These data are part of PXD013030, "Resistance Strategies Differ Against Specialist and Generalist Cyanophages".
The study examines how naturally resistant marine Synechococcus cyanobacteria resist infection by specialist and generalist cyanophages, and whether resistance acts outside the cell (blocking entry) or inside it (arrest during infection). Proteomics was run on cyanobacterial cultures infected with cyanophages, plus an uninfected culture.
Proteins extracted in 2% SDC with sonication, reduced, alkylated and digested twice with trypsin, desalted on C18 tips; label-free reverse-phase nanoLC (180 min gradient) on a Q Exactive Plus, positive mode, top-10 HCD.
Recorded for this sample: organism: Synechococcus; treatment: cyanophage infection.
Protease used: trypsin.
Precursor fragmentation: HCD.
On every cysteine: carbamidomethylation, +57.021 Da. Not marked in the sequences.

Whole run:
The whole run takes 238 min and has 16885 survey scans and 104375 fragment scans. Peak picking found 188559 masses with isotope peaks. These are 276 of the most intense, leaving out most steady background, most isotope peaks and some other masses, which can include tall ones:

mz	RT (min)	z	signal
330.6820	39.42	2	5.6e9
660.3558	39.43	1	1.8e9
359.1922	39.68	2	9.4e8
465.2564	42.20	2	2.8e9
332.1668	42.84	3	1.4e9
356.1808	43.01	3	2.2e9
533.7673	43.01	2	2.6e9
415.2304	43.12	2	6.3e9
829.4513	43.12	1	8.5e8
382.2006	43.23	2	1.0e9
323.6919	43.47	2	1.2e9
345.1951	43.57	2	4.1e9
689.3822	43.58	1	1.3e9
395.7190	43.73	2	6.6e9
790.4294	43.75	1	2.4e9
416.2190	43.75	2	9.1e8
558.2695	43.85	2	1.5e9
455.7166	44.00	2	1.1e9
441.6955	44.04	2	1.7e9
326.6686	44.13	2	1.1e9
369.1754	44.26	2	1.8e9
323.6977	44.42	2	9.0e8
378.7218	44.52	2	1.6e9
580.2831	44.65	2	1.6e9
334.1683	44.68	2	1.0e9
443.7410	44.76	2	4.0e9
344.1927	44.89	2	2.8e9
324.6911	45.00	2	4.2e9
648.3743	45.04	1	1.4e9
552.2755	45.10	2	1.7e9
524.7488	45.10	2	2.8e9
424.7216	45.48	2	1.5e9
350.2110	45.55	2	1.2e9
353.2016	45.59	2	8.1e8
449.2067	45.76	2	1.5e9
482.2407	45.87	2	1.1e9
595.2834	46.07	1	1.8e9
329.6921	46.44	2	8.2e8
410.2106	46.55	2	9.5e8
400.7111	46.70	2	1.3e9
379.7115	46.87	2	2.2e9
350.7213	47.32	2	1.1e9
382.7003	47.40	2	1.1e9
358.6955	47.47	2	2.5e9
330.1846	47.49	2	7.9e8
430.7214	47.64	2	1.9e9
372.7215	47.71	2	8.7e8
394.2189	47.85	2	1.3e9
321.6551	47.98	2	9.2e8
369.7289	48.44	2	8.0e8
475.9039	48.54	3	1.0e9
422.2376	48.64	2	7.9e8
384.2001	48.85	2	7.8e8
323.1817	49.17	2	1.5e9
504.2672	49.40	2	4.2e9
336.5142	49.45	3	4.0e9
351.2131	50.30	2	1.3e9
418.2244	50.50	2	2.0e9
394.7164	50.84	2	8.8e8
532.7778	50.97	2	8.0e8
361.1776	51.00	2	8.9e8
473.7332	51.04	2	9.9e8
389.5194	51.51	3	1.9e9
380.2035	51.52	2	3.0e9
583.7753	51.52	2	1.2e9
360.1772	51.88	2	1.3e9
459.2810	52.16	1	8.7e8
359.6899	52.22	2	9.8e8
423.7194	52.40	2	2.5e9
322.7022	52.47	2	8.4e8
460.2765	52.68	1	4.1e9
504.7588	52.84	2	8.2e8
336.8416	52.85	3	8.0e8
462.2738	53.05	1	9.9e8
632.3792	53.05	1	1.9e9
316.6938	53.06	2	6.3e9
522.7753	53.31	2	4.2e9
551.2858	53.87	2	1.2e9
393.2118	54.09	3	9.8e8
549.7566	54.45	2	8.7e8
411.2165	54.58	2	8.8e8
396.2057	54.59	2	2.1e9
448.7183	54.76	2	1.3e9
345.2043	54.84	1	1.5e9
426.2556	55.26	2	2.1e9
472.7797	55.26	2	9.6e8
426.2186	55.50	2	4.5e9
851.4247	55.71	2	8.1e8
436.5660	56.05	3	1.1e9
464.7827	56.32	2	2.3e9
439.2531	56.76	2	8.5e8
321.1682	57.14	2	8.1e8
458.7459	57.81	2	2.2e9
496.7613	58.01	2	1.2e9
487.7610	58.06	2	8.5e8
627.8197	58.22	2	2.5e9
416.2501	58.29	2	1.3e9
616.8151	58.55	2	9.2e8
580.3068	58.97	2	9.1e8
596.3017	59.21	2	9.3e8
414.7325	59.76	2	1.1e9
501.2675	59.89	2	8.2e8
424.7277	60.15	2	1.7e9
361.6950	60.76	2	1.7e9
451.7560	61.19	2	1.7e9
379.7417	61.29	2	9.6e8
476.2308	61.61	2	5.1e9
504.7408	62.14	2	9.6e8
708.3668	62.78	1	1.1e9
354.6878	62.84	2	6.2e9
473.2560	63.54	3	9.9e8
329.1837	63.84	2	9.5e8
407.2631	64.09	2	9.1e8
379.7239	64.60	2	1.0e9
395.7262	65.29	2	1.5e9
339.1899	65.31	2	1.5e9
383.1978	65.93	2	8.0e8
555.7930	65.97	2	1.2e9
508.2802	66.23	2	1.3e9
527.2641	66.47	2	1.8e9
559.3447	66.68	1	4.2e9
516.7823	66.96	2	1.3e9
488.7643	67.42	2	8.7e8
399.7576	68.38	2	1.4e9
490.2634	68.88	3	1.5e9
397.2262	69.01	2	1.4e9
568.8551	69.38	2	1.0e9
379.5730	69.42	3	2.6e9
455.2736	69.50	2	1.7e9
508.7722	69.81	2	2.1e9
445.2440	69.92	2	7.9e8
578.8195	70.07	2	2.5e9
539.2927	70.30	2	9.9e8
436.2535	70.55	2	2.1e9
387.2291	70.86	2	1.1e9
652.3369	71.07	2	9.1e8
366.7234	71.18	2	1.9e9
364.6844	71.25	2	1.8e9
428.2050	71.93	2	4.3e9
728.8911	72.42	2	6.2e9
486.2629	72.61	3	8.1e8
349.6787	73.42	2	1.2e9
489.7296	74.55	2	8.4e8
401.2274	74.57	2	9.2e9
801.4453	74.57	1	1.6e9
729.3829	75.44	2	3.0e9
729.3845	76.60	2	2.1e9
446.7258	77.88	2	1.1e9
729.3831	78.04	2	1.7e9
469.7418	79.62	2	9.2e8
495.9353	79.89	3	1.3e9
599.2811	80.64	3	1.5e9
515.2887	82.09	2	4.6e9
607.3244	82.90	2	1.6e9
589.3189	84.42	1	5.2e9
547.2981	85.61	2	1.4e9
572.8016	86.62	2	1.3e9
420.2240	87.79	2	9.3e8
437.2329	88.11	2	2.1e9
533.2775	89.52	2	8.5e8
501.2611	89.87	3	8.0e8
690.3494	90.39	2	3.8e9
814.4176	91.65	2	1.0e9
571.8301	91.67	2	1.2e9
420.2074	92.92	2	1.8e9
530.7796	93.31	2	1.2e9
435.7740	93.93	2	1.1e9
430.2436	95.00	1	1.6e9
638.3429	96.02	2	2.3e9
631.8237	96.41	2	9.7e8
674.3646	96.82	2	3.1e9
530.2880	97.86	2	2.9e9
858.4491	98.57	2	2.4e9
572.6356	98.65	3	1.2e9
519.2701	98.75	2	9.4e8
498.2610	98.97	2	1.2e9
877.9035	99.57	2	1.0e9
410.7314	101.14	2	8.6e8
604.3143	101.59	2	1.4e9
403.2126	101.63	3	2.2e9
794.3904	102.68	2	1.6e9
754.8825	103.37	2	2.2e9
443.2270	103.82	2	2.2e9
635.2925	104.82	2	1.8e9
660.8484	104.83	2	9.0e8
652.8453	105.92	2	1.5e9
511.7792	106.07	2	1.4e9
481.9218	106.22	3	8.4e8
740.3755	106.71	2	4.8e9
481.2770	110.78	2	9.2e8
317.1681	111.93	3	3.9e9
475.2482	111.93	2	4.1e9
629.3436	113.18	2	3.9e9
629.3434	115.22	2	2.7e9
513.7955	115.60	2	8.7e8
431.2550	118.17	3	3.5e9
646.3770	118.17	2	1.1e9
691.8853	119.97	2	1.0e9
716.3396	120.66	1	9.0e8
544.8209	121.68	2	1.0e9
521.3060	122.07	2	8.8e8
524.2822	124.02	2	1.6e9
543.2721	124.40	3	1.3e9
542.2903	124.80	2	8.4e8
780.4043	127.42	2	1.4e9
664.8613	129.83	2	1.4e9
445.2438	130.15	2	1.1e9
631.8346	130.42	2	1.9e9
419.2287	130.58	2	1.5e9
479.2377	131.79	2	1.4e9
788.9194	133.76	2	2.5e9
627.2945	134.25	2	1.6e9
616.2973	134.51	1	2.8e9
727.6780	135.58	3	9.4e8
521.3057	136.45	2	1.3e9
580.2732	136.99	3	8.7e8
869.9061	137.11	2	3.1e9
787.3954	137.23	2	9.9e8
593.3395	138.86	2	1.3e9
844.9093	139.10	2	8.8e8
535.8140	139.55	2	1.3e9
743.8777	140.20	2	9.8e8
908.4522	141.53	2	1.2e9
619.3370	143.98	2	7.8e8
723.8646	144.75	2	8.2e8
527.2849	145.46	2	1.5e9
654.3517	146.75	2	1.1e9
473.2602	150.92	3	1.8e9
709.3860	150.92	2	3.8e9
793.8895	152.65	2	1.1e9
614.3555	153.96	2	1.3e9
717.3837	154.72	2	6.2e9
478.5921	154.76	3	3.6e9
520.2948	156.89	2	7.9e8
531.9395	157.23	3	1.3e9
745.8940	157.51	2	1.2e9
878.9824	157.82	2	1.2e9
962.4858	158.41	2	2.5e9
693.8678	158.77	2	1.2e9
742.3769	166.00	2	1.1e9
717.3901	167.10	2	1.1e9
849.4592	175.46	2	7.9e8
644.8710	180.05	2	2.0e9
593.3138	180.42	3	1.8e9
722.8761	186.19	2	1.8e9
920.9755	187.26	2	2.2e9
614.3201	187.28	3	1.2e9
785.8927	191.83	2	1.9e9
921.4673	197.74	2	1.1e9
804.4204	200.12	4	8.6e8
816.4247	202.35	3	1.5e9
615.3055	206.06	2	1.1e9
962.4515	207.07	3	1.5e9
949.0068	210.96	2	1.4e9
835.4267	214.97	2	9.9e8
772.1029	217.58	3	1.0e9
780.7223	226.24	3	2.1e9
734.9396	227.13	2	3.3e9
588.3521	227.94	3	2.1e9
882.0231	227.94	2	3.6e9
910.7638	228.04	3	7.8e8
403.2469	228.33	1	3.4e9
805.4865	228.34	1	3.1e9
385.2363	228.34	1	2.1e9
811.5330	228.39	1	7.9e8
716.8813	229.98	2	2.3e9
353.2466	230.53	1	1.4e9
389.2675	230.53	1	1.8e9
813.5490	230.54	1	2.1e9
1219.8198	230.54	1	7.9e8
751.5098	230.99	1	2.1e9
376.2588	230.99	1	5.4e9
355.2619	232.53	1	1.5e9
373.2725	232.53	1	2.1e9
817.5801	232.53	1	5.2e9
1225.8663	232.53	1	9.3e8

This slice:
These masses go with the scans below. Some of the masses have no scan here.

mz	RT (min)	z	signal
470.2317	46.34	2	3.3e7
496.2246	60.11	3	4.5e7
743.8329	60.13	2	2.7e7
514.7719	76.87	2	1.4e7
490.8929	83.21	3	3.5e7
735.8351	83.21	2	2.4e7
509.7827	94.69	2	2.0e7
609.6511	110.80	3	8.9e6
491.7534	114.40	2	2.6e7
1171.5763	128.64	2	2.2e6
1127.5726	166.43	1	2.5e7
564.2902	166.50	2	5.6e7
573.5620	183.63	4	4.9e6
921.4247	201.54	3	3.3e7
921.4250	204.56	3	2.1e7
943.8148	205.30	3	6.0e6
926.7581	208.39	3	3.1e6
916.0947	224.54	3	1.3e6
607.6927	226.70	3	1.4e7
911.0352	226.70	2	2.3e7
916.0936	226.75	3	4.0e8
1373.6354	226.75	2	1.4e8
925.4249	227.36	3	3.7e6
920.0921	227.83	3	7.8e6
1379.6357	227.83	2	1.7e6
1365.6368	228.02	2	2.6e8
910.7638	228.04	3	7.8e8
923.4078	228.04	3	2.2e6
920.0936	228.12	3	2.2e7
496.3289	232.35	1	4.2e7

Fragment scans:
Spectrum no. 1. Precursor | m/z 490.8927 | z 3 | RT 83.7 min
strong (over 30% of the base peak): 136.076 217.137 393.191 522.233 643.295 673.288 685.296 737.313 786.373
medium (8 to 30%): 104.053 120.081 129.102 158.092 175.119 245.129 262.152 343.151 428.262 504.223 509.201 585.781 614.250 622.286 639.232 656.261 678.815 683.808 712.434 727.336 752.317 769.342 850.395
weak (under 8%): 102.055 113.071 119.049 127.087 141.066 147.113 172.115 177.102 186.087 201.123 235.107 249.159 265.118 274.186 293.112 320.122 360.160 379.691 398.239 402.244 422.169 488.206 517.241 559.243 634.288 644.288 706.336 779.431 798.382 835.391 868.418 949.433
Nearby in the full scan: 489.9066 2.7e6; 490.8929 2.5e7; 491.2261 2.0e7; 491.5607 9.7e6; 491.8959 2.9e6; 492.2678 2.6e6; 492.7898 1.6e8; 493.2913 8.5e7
Candidate: NADRTDLYEMSR (very strong)
Assignments: y1 at 175.119; y2 at 262.152; y3 at 393.191; y4 at 522.233; y5 at 685.296; y5++ at 343.151; y6 at 798.382; y9++ at 585.781; y10++ at 643.295; y11++ at 678.815; b2 at 186.087; b6 at 673.288; b7 at 786.373; b8 at 949.433; y4-H2O at 504.223; y10-H2O++ at 634.288; b6-NH3 at 656.261; b7-NH3 at 769.342; a2 at 158.092; int(YE-CO) at 265.118; int(YE) at 293.112; int(DRTD) at 488.206; imm(E) at 102.055; imm(M) at 104.053; imm(Y) at 136.076

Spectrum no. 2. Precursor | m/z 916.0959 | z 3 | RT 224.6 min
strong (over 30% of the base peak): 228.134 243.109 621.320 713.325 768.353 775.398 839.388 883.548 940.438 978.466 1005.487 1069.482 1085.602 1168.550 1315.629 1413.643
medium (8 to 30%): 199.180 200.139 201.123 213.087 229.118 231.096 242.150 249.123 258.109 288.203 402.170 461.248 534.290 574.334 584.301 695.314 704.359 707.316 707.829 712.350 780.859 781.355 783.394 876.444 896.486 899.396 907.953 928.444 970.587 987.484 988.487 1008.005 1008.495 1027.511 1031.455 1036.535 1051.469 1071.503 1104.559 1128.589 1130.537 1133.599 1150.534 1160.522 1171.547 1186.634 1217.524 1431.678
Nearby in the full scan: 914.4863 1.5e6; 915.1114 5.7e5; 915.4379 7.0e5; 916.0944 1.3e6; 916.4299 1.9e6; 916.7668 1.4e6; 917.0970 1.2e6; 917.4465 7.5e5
Candidate: AGNFGPSVWDEGLTFVETAM(+15.99)SSGGSVK (very strong)
Assignments: y6 at 534.290; y7 at 621.320; y8 at 768.353; y9 at 839.388; y10 at 940.438; y11 at 1069.482; y12 at 1168.550; y13 at 1315.629; y22++ at 1150.534; b3 at 243.109; b10 at 1031.455; b12 at 1217.524; b14 at 1431.678; y8-CH4SO at 704.359; y9-CH4SO at 775.398; y10-CH4SO at 876.444; y11-CH4SO at 1005.487; y11-H2O at 1051.469; y12-CH4SO at 1104.559; b8-H2O at 712.350; b8-NH3 at 713.325; b9-NH3 at 899.396; b14-H2O at 1413.643; int(VE-CO) at 201.123; int(ET-H2O) at 213.087; int(VE) at 229.118; int(ET) at 231.096; int(TF) at 249.123

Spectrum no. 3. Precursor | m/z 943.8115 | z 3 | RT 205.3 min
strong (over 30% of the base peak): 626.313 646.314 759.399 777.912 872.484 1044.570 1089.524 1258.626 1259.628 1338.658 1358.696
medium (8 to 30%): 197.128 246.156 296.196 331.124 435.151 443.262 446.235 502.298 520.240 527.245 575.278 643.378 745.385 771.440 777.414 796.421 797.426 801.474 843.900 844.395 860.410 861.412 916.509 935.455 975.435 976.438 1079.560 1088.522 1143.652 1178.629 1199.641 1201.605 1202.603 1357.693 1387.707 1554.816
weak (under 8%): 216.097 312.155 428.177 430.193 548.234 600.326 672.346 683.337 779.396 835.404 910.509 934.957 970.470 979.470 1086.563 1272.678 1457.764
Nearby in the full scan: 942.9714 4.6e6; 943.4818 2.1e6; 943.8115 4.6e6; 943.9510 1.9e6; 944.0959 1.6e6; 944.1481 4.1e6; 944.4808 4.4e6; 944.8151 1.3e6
Candidate: KQSVSIQGGSNLNEDEVTALLAEAEAR (very strong)
Assignments: y2 at 246.156; y4 at 446.235; y5 at 575.278; y6 at 646.314; y7 at 759.399; y8 at 872.484; y10 at 1044.570; y12 at 1272.678; y13 at 1387.707; b4 at 443.262; b6 at 643.378; b7 at 771.440; b11 at 1086.563; b12 at 1199.641; b12++ at 600.326; b16++ at 843.900; b19++ at 979.470; b18-H2O++ at 934.957; b18-NH3++ at 935.455; b19-H2O++ at 970.470; b16++ iso1 at 844.395
Probable co-eluting peptide: SGADPVVGLLDDGADDVLR, charge 2, m/z 942.47; its peaks: b3 at 216.097; b4 at 331.124; b5 at 428.177; y4 at 502.298; b6 at 527.245; b7 at 626.313; b8 at 683.337; y7 at 745.385; b9 at 796.421; y8 at 860.410; y9 at 975.435; y10 at 1088.522; y11 at 1201.605; y12 at 1258.626; y13 at 1357.693

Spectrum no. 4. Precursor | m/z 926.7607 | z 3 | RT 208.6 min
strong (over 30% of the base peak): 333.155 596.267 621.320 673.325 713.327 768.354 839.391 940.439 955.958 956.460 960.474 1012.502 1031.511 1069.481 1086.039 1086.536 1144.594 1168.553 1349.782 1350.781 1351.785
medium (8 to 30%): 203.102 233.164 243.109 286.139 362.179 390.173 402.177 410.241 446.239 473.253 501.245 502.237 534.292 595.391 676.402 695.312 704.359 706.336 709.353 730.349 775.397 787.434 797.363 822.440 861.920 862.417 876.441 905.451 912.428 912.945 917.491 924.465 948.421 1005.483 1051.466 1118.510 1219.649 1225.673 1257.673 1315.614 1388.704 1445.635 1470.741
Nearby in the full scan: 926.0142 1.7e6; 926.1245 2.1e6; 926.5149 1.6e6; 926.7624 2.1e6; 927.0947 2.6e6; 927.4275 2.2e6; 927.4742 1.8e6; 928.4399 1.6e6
Candidate: AGNFGPSVW(+31.99)DEGLTFVETAM(+15.99)SSGGSVK (weak)
Assignments: y6 at 534.292; y7 at 621.320; y8 at 768.354; y9 at 839.391; y10 at 940.439; y11 at 1069.481; y12 at 1168.553; y13 at 1315.614; b3 at 243.109; b4 at 390.173; b8 at 730.349; b9 at 948.421; y8-CH4SO at 704.359; y9-CH4SO at 775.397; y10-CH4SO at 876.441; y11-CH4SO at 1005.483; y11-H2O at 1051.466; b8-NH3 at 713.327; b14-H2O at 1445.635; a4 at 362.179

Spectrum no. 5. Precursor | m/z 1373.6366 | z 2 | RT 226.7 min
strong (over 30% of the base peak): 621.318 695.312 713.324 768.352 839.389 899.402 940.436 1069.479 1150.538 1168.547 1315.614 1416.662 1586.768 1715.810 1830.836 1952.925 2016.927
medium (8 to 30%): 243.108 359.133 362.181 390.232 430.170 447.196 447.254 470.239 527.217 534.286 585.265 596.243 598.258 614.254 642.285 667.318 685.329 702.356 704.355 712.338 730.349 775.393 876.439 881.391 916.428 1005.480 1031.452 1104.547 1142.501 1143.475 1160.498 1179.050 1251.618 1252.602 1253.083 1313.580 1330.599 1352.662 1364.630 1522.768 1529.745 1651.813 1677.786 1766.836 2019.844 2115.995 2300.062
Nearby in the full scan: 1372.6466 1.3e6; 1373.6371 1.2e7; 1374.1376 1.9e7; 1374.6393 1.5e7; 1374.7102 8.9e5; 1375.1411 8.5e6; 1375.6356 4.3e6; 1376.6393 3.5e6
Same neutral mass as scan 2, at another charge, but 2 min later. Recurring here: that scan's y7, y8, y9, y10, y11, y12, y13 and y22++.
Candidate: AGNFGPSVWDEGLTFVETAM(+15.99)SSGGSVK (very strong)
Assignments: y4 at 390.232; y5 at 447.254; y6 at 534.286; y7 at 621.318; y8 at 768.352; y9 at 839.389; y10 at 940.436; y11 at 1069.479; y12 at 1168.547; y13 at 1315.614; y14 at 1416.662; y15 at 1529.745; y16 at 1586.768; y17 at 1715.810; y18 at 1830.836; y19 at 2016.927; y20 at 2115.995; y22++ at 1150.538; y23++ at 1179.050; b3 at 243.108; b5 at 447.196; b8 at 730.349; b9 at 916.428; b10 at 1031.452; b11 at 1160.498; b13 at 1330.599; b16 at 1677.786; y8-CH4SO at 704.355; y9-CH4SO at 775.393; y10-CH4SO at 876.439; y11-CH4SO at 1005.480; y12-CH4SO at 1104.547; y13-CH4SO at 1251.618; y14-CH4SO at 1352.662; y16-CH4SO at 1522.768; y17-CH4SO at 1651.813; y18-CH4SO at 1766.836; y19-CH4SO at 1952.925; b5-NH3 at 430.170; b7-NH3 at 614.254; b8-H2O at 712.338; b8-NH3 at 713.324; b9-NH3 at 899.402; b11-NH3 at 1143.475; b13-NH3 at 1313.580; a8 at 702.356; precursor-H2O++ at 1364.630; int(PSVW) at 470.239; int(PSVWD) at 585.265

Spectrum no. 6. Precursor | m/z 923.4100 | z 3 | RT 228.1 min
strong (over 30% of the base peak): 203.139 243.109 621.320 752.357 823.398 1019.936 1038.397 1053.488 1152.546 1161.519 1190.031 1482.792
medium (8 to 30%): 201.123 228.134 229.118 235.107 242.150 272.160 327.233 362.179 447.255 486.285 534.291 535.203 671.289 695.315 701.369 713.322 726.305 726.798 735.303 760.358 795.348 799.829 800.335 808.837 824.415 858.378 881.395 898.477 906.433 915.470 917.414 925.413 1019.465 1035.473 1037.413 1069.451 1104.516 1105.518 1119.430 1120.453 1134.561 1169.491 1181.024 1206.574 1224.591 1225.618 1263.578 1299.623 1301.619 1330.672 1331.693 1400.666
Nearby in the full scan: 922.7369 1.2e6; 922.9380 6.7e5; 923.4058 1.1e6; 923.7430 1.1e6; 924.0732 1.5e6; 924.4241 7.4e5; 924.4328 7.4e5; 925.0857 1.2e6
Against scan 2, the neutral mass is about 21.94 Da heavier. The peaks in common include that scan's b3, y6 and y7. Moved by the same mass, divided by the ion's charge: that scan's y22++ to 1161.519.
Candidate: AGNFGPSVWDEGLTFVETAMSSGGSVK and a calcium ion in place of two protons (+37.947 Da), position not fixed by the fragments (strong)
Assignments: y5 at 447.255; y6 at 534.291; y7 at 621.320; y8 at 752.357; y9 at 823.398; y11 at 1053.488; y12 at 1152.546; y13 at 1299.623; y14 at 1400.666; y19++ at 1019.936; y22++ at 1161.519; y23++ at 1190.031; y24++ at 1263.578; b3 at 243.109; y10-H2O at 906.433; y11-H2O at 1035.473; y12-H2O at 1134.561; y23-H2O++ at 1181.024; b8-NH3 at 713.322; precursor-H2O+++ at 917.414; int(VE-CO) at 201.123; int(VE) at 229.118; int(GLT) at 272.160

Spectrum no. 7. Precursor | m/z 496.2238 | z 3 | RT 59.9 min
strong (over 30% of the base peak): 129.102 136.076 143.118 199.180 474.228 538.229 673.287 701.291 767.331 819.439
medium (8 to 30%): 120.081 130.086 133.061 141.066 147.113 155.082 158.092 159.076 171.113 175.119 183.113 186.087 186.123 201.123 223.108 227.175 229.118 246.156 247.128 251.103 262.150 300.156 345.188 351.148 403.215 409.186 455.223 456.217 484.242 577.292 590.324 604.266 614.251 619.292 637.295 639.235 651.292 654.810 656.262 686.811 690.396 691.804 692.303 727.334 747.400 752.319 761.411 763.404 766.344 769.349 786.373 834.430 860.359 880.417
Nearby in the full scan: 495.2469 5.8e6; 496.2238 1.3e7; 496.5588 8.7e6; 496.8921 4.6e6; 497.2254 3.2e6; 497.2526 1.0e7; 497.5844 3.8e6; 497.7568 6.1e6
Against scan 1, the neutral mass is about 15.99 Da heavier. The peaks in common include that scan's b2, b6, b7, y1 and y2. Shifted by that mass, divided by the ion's charge: that scan's y3 to 409.186, y4 to 538.229, y5 to 701.291, y5++ to 351.148, y10++ to 651.292.
Candidate: NADRTDLYEM(+15.99)SR (very strong)
Assignments: y1 at 175.119; y2 at 262.150; y3 at 409.186; y4 at 538.229; y5 at 701.291; y5++ at 351.148; y10++ at 651.292; y11++ at 686.811; b2 at 186.087; b6 at 673.287; b7 at 786.373; y3-CH4SO at 345.188; y4-CH4SO at 474.228; y5-CH4SO at 637.295; y10-CH4SO++ at 619.292; y11-CH4SO++ at 654.810; b6-NH3 at 656.262; b7-NH3 at 769.349; a2 at 158.092; imm(Y) at 136.076

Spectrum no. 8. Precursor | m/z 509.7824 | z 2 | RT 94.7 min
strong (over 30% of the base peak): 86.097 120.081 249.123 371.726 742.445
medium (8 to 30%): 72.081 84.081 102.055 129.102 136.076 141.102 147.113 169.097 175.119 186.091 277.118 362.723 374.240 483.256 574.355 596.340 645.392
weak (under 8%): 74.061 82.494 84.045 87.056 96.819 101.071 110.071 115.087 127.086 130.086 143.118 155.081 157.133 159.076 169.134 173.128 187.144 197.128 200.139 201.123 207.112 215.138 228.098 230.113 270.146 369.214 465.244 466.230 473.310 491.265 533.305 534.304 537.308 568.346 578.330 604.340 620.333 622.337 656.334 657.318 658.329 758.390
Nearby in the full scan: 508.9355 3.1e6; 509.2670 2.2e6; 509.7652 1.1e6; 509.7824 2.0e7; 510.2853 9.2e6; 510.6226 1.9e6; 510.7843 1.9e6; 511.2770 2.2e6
Candidate: FEPATVNIK (very strong)
Assignments: y1 at 147.113; y3 at 374.240; y4 at 473.310; y5 at 574.355; y6 at 645.392; y7 at 742.445; y7++ at 371.726; b2 at 277.118; y1-H2O at 129.102; y1-NH3 at 130.086; y7-H2O++ at 362.723; a2 at 249.123; int(PA-CO) at 141.102; int(PA) at 169.097; int(TV-CO) at 173.128; int(TV) at 201.123; int(PAT) at 270.146; int(PATV) at 369.214; int(PATVN) at 483.256; int(PATVNI) at 596.340; imm(V) at 72.081; imm(T) at 74.061; imm(E-H2O) at 84.045; imm(K-NH3) at 84.081; imm(L/I) at 86.097; imm(N) at 87.056; imm(E) at 102.055; imm(F) at 120.081

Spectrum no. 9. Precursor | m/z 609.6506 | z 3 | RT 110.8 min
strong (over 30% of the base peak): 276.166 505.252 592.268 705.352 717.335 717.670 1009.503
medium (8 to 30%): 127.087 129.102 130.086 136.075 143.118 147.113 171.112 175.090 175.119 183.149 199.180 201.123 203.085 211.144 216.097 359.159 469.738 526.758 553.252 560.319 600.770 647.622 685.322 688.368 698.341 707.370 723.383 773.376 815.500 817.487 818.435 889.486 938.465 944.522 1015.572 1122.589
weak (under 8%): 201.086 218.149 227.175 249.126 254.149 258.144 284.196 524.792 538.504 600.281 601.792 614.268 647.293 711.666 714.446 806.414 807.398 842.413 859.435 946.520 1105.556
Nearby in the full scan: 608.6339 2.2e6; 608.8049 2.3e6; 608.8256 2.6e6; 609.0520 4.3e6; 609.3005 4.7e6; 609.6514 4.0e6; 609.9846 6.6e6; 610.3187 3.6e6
Candidate: SLHSQGITNAIISNDTR (very strong)
Assignments: y1 at 175.119; y2 at 276.166; y5 at 592.268; y6 at 705.352; y7 at 818.435; b2 at 201.123; b7 at 723.383; b9 at 938.465; b9++ at 469.738; b10 at 1009.503; b10++ at 505.252; b11 at 1122.589; b8-H2O at 806.414; b8-NH3 at 807.398; b11-NH3 at 1105.556; int(GI-CO) at 143.118; int(GI) at 171.112; int(II-CO) at 199.180; int(SQ) at 216.097; int(II) at 227.175

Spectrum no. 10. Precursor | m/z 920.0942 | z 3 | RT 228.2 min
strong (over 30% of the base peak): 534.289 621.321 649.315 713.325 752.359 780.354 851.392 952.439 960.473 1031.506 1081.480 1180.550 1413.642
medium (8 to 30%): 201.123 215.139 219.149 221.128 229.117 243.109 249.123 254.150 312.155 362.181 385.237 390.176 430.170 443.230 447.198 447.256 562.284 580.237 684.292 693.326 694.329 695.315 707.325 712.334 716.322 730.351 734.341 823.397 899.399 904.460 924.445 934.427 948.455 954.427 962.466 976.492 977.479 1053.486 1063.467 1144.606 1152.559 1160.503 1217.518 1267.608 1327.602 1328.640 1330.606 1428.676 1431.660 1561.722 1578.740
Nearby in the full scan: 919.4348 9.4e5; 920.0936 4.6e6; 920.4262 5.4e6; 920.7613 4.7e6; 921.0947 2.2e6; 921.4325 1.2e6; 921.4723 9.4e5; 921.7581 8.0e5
Relative to scan 6, this peptide measures about 9.95 Da lighter. Shared peaks include scan 6's b3, y5, y6, y7, y8 and y9.
Candidate: AGNFGPSVWDEGLTFVET(+27.99)AMSSGGSVK (weak) or AGNFGPSVWDEGLTFVETAMS(+27.99)SGGSVK (very weak) or AGNFGPSVWDEGLTFVETAMSS(+27.99)GGSVK (very weak)
Assignments for the leading candidate: y5 at 447.256; y6 at 534.289; y7 at 621.321; y8 at 752.359; y9 at 823.397; y10 at 952.439; y11 at 1081.480; y12 at 1180.550; y14 at 1428.676; b3 at 243.109; b4 at 390.176; b5 at 447.198; b8 at 730.351; b11 at 1160.503; b12 at 1217.518; b13 at 1330.606; b14 at 1431.660; y10-H2O at 934.427; y11-H2O at 1063.467; b5-NH3 at 430.170; b8-H2O at 712.334; b8-NH3 at 713.325; b9-NH3 at 899.399; b14-H2O at 1413.642; a4 at 362.181; int(VE-CO) at 201.123; int(LT) at 215.139; int(TF-CO) at 221.128; int(VE) at 229.117; int(TF) at 249.123

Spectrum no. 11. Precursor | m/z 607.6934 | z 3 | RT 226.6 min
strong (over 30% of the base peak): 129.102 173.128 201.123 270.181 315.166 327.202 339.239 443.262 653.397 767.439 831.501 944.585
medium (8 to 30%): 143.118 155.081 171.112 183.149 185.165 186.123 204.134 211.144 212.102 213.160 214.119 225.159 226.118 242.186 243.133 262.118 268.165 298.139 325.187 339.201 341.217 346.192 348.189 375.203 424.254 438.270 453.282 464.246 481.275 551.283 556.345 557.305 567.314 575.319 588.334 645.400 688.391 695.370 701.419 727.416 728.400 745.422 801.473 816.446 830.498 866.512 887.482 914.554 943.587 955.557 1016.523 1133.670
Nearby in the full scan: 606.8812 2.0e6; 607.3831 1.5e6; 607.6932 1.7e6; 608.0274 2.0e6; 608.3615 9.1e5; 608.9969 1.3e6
Candidate: TVFNLLGPLVNPLKPQA (very strong)
Assignments: y3 at 315.166; y4 at 443.262; y5 at 556.345; y6 at 653.397; y6++ at 327.202; y7 at 767.439; y8 at 866.512; y11 at 1133.670; b2 at 201.123; b3 at 348.189; b5 at 575.319; b7 at 745.422; b9 at 955.557; y3-NH3 at 298.139; b5-H2O at 557.305; b7-H2O at 727.416; b7-NH3 at 728.400; a2 at 173.128; int(LG-CO) at 143.118; int(GP) at 155.081; int(LG) at 171.112; int(PL-CO) at 183.149; int(LV-CO) at 185.165; int(VN-CO) at 186.123; int(PL) at 211.144; int(NP) at 212.102; int(LV) at 213.160; int(VN) at 214.119; int(PQ) at 226.118; int(LK) at 242.186; int(FN) at 262.118; int(LGP) at 268.165; int(NPL) at 325.187; int(PLK) at 339.239; int(NLL) at 341.217; int(FNL) at 375.203; int(PLVN) at 424.254; int(NPLK) at 453.282

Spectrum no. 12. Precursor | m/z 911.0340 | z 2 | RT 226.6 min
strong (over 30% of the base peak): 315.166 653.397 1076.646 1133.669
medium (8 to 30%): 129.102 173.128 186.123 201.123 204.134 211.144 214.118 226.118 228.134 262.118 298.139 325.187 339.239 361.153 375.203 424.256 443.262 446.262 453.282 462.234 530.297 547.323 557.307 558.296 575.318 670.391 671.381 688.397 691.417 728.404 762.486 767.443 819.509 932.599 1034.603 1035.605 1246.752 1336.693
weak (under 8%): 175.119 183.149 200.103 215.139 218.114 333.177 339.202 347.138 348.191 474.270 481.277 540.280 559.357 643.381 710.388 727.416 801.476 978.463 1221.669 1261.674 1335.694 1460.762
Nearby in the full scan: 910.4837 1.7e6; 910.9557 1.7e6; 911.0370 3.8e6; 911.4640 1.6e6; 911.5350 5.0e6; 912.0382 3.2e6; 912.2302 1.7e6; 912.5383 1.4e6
Same neutral mass as scan 11, at another charge and at about the same time. Recurring here: that scan's b2, b3, b5, y3, y4, y6, y7 and y11.
Candidate: TVFNLLGPLVNPLKPQA (very strong)
Assignments: y2 at 218.114; y3 at 315.166; y4 at 443.262; y6 at 653.397; y7 at 767.443; y10 at 1076.646; y11 at 1133.669; y12 at 1246.752; b2 at 201.123; b3 at 348.191; b4 at 462.234; b5 at 575.318; b6 at 688.397; y2-H2O at 200.103; y3-NH3 at 298.139; b5-H2O at 557.307; b5-NH3 at 558.296; b6-H2O at 670.391; b6-NH3 at 671.381; b7-H2O at 727.416; b7-NH3 at 728.404; a2 at 173.128; a5 at 547.323; int(PL-CO) at 183.149; int(VN-CO) at 186.123; int(PL) at 211.144; int(VN) at 214.118; int(PQ) at 226.118; int(NL) at 228.134; int(FN) at 262.118; int(NPL) at 325.187; int(PLK) at 339.239; int(FNL) at 375.203; int(PLVN) at 424.256; int(NPLK) at 453.282; int(VFNL) at 474.270

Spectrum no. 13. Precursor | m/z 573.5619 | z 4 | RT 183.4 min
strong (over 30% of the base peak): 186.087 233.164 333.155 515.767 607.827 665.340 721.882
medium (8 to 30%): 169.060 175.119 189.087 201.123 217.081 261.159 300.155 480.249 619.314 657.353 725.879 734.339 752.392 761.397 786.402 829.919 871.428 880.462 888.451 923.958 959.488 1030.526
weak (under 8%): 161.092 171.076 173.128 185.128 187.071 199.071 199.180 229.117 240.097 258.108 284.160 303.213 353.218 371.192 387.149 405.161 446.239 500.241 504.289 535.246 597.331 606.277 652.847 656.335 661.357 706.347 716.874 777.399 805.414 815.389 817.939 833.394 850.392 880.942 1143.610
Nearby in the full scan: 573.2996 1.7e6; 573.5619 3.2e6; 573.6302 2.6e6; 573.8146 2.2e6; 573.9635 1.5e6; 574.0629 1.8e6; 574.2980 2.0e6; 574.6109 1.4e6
Candidate: AKTEVQIAEQEAIKFETLSR (strong)
Assignments: y1 at 175.119; y6 at 752.392; y10++ at 597.331; y11++ at 661.357; y12++ at 725.879; y13++ at 761.397; y14++ at 817.939; b6 at 657.353; y11-NH3++ at 652.847; y12-H2O++ at 716.874; b3-NH3 at 284.160

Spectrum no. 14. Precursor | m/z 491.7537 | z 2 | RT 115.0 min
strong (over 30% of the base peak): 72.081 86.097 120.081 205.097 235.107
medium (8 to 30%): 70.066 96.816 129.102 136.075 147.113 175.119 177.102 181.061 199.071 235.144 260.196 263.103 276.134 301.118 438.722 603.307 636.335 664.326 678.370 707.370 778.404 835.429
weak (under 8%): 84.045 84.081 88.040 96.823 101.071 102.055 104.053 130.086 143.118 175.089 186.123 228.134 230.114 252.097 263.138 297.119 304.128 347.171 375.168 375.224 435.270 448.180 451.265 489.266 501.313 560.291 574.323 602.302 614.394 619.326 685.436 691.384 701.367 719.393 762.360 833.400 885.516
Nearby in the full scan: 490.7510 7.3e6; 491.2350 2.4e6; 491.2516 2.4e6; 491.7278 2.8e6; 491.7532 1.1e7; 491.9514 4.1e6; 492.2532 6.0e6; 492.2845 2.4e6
Candidate: FGAAFNDLK (very strong)
Assignments: y1 at 147.113; y2 at 260.196; y3 at 375.224; y4 at 489.266; y5 at 636.335; y6 at 707.370; y7 at 778.404; y8 at 835.429; b2 at 205.097; b3 at 276.134; b4 at 347.171; y1-H2O at 129.102; y1-NH3 at 130.086; a2 at 177.102; int(AFND) at 448.180; imm(K-NH3) at 84.081; imm(L/I) at 86.097; imm(D) at 88.040; imm(F) at 120.081

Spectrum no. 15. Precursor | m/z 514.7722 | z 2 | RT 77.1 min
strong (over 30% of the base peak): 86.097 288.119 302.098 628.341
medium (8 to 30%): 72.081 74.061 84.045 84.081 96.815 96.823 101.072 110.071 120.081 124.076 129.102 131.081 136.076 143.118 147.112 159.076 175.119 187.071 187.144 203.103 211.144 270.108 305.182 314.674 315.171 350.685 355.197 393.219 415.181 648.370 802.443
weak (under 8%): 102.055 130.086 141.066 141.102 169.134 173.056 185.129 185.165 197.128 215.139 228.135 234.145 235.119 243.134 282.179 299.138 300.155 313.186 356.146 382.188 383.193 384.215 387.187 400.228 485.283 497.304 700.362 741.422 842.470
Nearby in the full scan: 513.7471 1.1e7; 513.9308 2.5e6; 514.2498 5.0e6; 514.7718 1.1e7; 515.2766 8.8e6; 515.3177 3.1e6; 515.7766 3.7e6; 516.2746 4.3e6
Candidate: ADTLPQVER (strong)
Assignments: y1 at 175.119; y5 at 628.341; y5++ at 314.674; y6 at 741.422; y7 at 842.470; b2 at 187.071; b3 at 288.119; b3-H2O at 270.108; b4-H2O at 383.193; a2 at 159.076; imm(V) at 72.081; imm(T) at 74.061; imm(E-H2O) at 84.045; imm(L/I) at 86.097; imm(Q) at 101.072; imm(E) at 102.055

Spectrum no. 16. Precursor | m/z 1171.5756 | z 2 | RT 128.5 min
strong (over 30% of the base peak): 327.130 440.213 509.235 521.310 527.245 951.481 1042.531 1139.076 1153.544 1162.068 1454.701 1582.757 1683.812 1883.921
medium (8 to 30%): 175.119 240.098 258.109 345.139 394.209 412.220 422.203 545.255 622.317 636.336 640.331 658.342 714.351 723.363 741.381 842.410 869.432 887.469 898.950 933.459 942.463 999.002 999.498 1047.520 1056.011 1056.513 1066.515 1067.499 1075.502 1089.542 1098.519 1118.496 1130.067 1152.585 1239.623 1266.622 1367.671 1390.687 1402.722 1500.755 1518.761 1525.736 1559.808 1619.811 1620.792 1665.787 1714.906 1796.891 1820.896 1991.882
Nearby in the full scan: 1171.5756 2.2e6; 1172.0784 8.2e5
Candidate: EQSISITGASTLSDSEVDKM(+15.99)VK via the M+1 peak (very strong)
Assignments: y4 at 521.310; y5 at 636.336; y8 at 951.481; y9 at 1066.515; y10 at 1153.544; y11 at 1266.622; y12 at 1367.671; y13 at 1454.701; y14 at 1525.736; y15 at 1582.757; y16 at 1683.812; y16++ at 842.410; y17 at 1796.891; y17++ at 898.950; y18 at 1883.921; y18++ at 942.463; y19++ at 999.002; y20++ at 1042.531; b2 at 258.109; b3 at 345.139; b5 at 545.255; b6 at 658.342; y8-H2O at 933.459; y10-CH4SO at 1089.542; y15-CH4SO at 1518.761; y16-CH4SO at 1619.811; y16-H2O at 1665.787; b2-H2O at 240.098; b3-H2O at 327.130; b4-H2O at 440.213; b5-H2O at 527.245; b6-H2O at 640.331; b7-H2O at 741.381; b9-H2O at 869.432; precursor-CH4SO++ at 1139.076; precursor-H2O++ at 1162.068; y19++ iso1 at 999.498

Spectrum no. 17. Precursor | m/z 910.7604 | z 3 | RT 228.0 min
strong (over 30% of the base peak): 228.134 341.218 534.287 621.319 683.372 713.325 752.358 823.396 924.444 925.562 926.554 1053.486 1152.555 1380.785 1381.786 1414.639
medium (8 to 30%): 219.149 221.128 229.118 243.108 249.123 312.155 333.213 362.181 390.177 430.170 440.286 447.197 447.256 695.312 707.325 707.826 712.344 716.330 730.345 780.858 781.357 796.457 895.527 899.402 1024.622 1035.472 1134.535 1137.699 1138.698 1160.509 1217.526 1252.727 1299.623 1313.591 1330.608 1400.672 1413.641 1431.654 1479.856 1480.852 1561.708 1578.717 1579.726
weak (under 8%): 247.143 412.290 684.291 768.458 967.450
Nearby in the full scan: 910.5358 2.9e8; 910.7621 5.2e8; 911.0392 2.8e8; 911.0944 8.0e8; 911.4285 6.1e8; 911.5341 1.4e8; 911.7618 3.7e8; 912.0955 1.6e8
Compared with scan 5, the neutral mass is about 16.00 Da lighter. The peaks in common include that scan's b3, b5, b8, b11, b13, y5, y6 and y7. Shifted by that mass: scan 5's y8 to 752.358, y9 to 823.396, y10 to 924.444, y11 to 1053.486, y12 to 1152.555.
Candidate: AGNFGPSVWDEGLTFVETAMSSGGSVK (very strong)
Assignments: y3 at 333.213; y5 at 447.256; y6 at 534.287; y7 at 621.319; y8 at 752.358; y9 at 823.396; y10 at 924.444; y11 at 1053.486; y12 at 1152.555; y13 at 1299.623; y14 at 1400.672; b3 at 243.108; b4 at 390.177; b5 at 447.197; b8 at 730.345; b11 at 1160.509; b12 at 1217.526; b13 at 1330.608; b14 at 1431.654; b15 at 1578.717; y11-H2O at 1035.472; y12-H2O at 1134.535; b5-NH3 at 430.170; b8-H2O at 712.344; b8-NH3 at 713.325; b9-NH3 at 899.402; b14-H2O at 1413.641; a4 at 362.181; int(FV-CO) at 219.149; int(TF-CO) at 221.128; int(VE) at 229.118; int(FV) at 247.143; int(TF) at 249.123; b14-H2O iso1 at 1414.639; b15 iso1 at 1579.726

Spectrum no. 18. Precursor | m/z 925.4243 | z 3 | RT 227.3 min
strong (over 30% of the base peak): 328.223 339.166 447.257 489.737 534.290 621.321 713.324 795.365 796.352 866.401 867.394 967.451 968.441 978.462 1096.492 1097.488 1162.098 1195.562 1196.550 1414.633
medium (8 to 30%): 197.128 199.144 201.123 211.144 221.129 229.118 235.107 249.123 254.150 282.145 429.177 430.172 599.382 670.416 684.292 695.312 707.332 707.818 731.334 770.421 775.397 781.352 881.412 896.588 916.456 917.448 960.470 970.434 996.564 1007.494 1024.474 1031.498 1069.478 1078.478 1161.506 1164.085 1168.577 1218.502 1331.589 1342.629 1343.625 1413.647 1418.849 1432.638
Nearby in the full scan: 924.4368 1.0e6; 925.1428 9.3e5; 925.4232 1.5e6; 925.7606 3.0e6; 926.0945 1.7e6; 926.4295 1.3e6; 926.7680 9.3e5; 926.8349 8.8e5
Candidate: AGNFGPSVWDEGLTFVETAM(+15.99)S(+27.99)SGGSVK (very weak)
Assignments: y5 at 447.257; y6 at 534.290; y8 at 796.352; y9 at 867.394; y10 at 968.441; y11 at 1097.488; y12 at 1196.550; y13 at 1343.625; b5-NH3 at 430.172; b8-NH3 at 713.324; b14-H2O at 1413.647; b14-NH3 at 1414.633

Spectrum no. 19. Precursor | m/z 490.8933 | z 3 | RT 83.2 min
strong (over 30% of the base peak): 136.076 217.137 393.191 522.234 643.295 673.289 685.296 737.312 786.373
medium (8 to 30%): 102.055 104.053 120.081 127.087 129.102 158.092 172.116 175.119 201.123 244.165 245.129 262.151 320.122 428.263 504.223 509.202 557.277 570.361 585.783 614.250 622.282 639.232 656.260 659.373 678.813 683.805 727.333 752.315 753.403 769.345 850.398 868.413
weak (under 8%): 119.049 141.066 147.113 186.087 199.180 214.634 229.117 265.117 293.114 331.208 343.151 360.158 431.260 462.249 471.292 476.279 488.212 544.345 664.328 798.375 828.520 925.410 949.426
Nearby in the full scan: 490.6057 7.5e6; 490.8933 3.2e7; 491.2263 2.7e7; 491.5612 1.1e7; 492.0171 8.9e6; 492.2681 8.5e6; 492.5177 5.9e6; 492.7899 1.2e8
Same precursor as scan 1. Shared peaks include scan 1's y3, y4, y5, y5++, y6, y9++, y10++ and y11++.
Candidate: NADRTDLYEMSR (very strong)
Assignments: y1 at 175.119; y2 at 262.151; y3 at 393.191; y4 at 522.234; y5 at 685.296; y5++ at 343.151; y6 at 798.375; y9++ at 585.783; y10++ at 643.295; y11++ at 678.813; b2 at 186.087; b6 at 673.289; b7 at 786.373; y4-H2O at 504.223; b6-NH3 at 656.260; b7-NH3 at 769.345; a2 at 158.092; int(DL-CO) at 201.123; int(DL) at 229.117; int(YE-CO) at 265.117; int(YE) at 293.114; int(DRTD) at 488.212; imm(E) at 102.055; imm(M) at 104.053; imm(Y) at 136.076

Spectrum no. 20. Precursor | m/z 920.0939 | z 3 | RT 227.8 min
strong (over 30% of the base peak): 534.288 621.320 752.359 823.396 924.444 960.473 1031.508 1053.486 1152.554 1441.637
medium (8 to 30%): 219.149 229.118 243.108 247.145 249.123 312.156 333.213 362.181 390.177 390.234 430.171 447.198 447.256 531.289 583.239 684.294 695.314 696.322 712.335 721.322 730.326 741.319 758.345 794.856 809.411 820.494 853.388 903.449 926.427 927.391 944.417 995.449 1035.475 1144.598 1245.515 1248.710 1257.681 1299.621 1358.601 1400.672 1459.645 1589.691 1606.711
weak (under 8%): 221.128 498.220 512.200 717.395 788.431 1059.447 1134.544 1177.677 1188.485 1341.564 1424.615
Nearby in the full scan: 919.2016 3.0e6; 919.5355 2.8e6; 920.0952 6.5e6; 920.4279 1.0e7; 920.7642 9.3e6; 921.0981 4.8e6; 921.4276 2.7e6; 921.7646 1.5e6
Relative to scan 17, this peptide measures about 28.00 Da heavier. Shared peaks include scan 17's y7, y8, y9, y10, y11, y12, y13 and y14. Moved by the same mass: that scan's b8 to 758.345, b11 to 1188.485, b12 to 1245.515, b13 to 1358.601, b14 to 1459.645.
Candidate: AGNFGPS(+27.99)VWDEGLTFVETAMSSGGSVK (strong)
Assignments: y3 at 333.213; y4 at 390.234; y5 at 447.256; y6 at 534.288; y7 at 621.320; y8 at 752.359; y9 at 823.396; y10 at 924.444; y11 at 1053.486; y12 at 1152.554; y13 at 1299.621; y14 at 1400.672; b3 at 243.108; b4 at 390.177; b5 at 447.198; b8 at 758.345; b9 at 944.417; b10 at 1059.447; b11 at 1188.485; b12 at 1245.515; b13 at 1358.601; b14 at 1459.645; b15 at 1606.711; y11-H2O at 1035.475; y12-H2O at 1134.544; b5-NH3 at 430.171; b8-NH3 at 741.319; b9-NH3 at 927.391; b13-NH3 at 1341.564; b14-H2O at 1441.637; b15-NH3 at 1589.691; a4 at 362.181; int(FV-CO) at 219.149; int(TF-CO) at 221.128; int(VE) at 229.118; int(FV) at 247.145; int(TF) at 249.123; int(PS(+27.99)V) at 312.156

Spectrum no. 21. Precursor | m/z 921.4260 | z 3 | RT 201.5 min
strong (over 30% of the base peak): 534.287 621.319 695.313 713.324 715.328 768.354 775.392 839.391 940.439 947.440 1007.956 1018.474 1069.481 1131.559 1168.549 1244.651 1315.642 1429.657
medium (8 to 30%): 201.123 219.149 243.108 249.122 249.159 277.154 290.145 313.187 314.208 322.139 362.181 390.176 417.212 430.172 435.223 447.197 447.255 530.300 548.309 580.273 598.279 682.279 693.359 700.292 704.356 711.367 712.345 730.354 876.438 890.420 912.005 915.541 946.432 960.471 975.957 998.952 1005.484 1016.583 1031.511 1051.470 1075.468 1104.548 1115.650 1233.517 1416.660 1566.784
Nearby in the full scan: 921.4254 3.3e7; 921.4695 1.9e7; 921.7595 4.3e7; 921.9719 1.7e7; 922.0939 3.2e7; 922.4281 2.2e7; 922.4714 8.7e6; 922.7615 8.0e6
Compared with scan 2, this peptide measures about 15.99 Da heavier. Shared peaks include that scan's b3, y6, y7, y8, y9, y10, y11 and y12. Moved by the same mass: scan 2's b12 to 1233.517.
Candidate: AGNFGPSVW(+15.99)DEGLTFVETAM(+15.99)SSGGSVK (moderate)
Assignments: y5 at 447.255; y6 at 534.287; y7 at 621.319; y8 at 768.354; y9 at 839.391; y10 at 940.439; y11 at 1069.481; y12 at 1168.549; y14 at 1416.660; b3 at 243.108; b4 at 390.176; b5 at 447.197; b8 at 730.354; b12 at 1233.517; y8-CH4SO at 704.356; y9-CH4SO at 775.392; y10-CH4SO at 876.438; y11-CH4SO at 1005.484; y11-H2O at 1051.470; y12-CH4SO at 1104.548; y19-H2O++ at 1007.956; b5-NH3 at 430.172; b8-H2O at 712.345; b8-NH3 at 713.324; a4 at 362.181; int(TF) at 249.122

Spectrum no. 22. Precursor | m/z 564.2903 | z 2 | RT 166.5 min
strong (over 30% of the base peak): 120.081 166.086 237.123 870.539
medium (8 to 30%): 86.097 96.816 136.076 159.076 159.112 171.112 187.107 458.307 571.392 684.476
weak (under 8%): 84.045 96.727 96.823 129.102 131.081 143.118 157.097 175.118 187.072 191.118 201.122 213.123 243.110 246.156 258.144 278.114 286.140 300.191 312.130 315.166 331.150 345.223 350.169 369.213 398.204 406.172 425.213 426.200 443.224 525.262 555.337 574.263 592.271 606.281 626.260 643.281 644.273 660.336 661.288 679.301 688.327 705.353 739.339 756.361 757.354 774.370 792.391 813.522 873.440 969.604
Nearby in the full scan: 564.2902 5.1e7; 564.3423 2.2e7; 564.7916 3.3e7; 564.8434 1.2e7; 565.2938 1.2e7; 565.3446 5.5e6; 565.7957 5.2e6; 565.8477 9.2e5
Candidate: SVYNQSLVAF (very strong)
Assignments: y1 at 166.086; y2 at 237.123; b2 at 187.107; b3 at 350.169; b5 at 592.271; b6 at 679.301; b7 at 792.391; b5-H2O at 574.263; b6-H2O at 661.288; b7-H2O at 774.370; b8-H2O at 873.440; a2 at 159.112; int(VA-CO) at 143.118; int(VA) at 171.112; int(SL) at 201.122; int(NQ) at 243.110; int(YN) at 278.114; int(SLV) at 300.191; int(YNQ) at 406.172; int(NQSL) at 443.224; imm(Q-NH3) at 84.045; imm(L/I) at 86.097; imm(F) at 120.081; imm(Y) at 136.076

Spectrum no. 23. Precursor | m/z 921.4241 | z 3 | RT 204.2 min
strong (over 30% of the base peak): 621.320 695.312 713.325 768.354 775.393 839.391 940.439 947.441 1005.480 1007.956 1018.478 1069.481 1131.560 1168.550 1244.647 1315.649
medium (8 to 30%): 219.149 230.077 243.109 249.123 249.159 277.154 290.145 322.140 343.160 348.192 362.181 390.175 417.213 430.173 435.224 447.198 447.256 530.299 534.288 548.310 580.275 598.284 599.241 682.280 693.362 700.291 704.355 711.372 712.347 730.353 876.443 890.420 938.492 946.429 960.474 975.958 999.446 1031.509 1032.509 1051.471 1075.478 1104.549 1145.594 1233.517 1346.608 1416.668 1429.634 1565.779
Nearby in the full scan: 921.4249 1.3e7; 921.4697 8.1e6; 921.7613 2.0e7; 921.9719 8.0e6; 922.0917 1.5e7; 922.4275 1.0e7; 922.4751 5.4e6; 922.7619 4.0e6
Relative to scan 2, this peptide measures about 15.98 Da heavier. Shared peaks include scan 2's b3, y6, y7, y8, y9, y10, y11 and y12. Moved by the same mass: scan 2's b12 to 1233.517.
Candidate: AGNFGPSVW(+15.99)DEGLTFVETAM(+15.99)SSGGSVK (moderate)
Assignments: y5 at 447.256; y6 at 534.288; y7 at 621.320; y8 at 768.354; y9 at 839.391; y10 at 940.439; y11 at 1069.481; y12 at 1168.550; y14 at 1416.668; b3 at 243.109; b4 at 390.175; b5 at 447.198; b8 at 730.353; b12 at 1233.517; b13 at 1346.608; y8-CH4SO at 704.355; y9-CH4SO at 775.393; y10-CH4SO at 876.443; y11-CH4SO at 1005.480; y11-H2O at 1051.471; y12-CH4SO at 1104.549; y19-H2O++ at 1007.956; b5-NH3 at 430.173; b8-H2O at 712.347; b8-NH3 at 713.325; b14-H2O at 1429.634; a4 at 362.181; int(TF) at 249.123; int(TFV) at 348.192

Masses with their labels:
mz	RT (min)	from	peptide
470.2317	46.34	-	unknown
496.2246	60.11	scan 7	NADRTDLYEM(+15.99)SR
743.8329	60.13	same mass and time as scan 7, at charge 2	NADRTDLYEM(+15.99)SR
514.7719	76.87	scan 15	ADTLPQVER
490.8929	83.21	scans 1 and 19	NADRTDLYEMSR
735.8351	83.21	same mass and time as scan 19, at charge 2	NADRTDLYEMSR
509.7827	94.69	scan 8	FEPATVNIK
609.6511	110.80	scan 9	SLHSQGITNAIISNDTR
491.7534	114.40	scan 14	FGAAFNDLK
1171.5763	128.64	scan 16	EQSISITGASTLSDSEVDKM(+15.99)VK via the M+1 peak
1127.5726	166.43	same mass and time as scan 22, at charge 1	SVYNQSLVAF
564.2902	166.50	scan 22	SVYNQSLVAF
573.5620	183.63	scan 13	AKTEVQIAEQEAIKFETLSR
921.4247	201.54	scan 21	AGNFGPSVW(+15.99)DEGLTFVETAM(+15.99)SSGGSVK (uncertain)
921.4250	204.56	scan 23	AGNFGPSVW(+15.99)DEGLTFVETAM(+15.99)SSGGSVK (uncertain)
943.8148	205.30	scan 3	KQSVSIQGGSNLNEDEVTALLAEAEAR
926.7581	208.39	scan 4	AGNFGPSVW(+31.99)DEGLTFVETAM(+15.99)SSGGSVK (only a guess)
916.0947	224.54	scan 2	AGNFGPSVWDEGLTFVETAM(+15.99)SSGGSVK
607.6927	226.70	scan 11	TVFNLLGPLVNPLKPQA
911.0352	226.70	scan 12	TVFNLLGPLVNPLKPQA
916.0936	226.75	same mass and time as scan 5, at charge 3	AGNFGPSVWDEGLTFVETAM(+15.99)SSGGSVK
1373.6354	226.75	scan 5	AGNFGPSVWDEGLTFVETAM(+15.99)SSGGSVK
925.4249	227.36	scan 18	AGNFGPSVWDEGLTFVETAM(+15.99)S(+27.99)SGGSVK (only a guess)
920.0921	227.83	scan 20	AGNFGPS(+27.99)VWDEGLTFVETAMSSGGSVK
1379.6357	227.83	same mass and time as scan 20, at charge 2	AGNFGPS(+27.99)VWDEGLTFVETAMSSGGSVK
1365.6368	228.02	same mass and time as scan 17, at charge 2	AGNFGPSVWDEGLTFVETAMSSGGSVK
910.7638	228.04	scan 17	AGNFGPSVWDEGLTFVETAMSSGGSVK
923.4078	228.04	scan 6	AGNFGPSVWDEGLTFVETAMSSGGSVK plus a calcium ion in place of two protons (+37.947 Da), site not determined
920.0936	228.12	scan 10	AGNFGPSVWDEGLTFVET(+27.99)AMSSGGSVK (site uncertain)
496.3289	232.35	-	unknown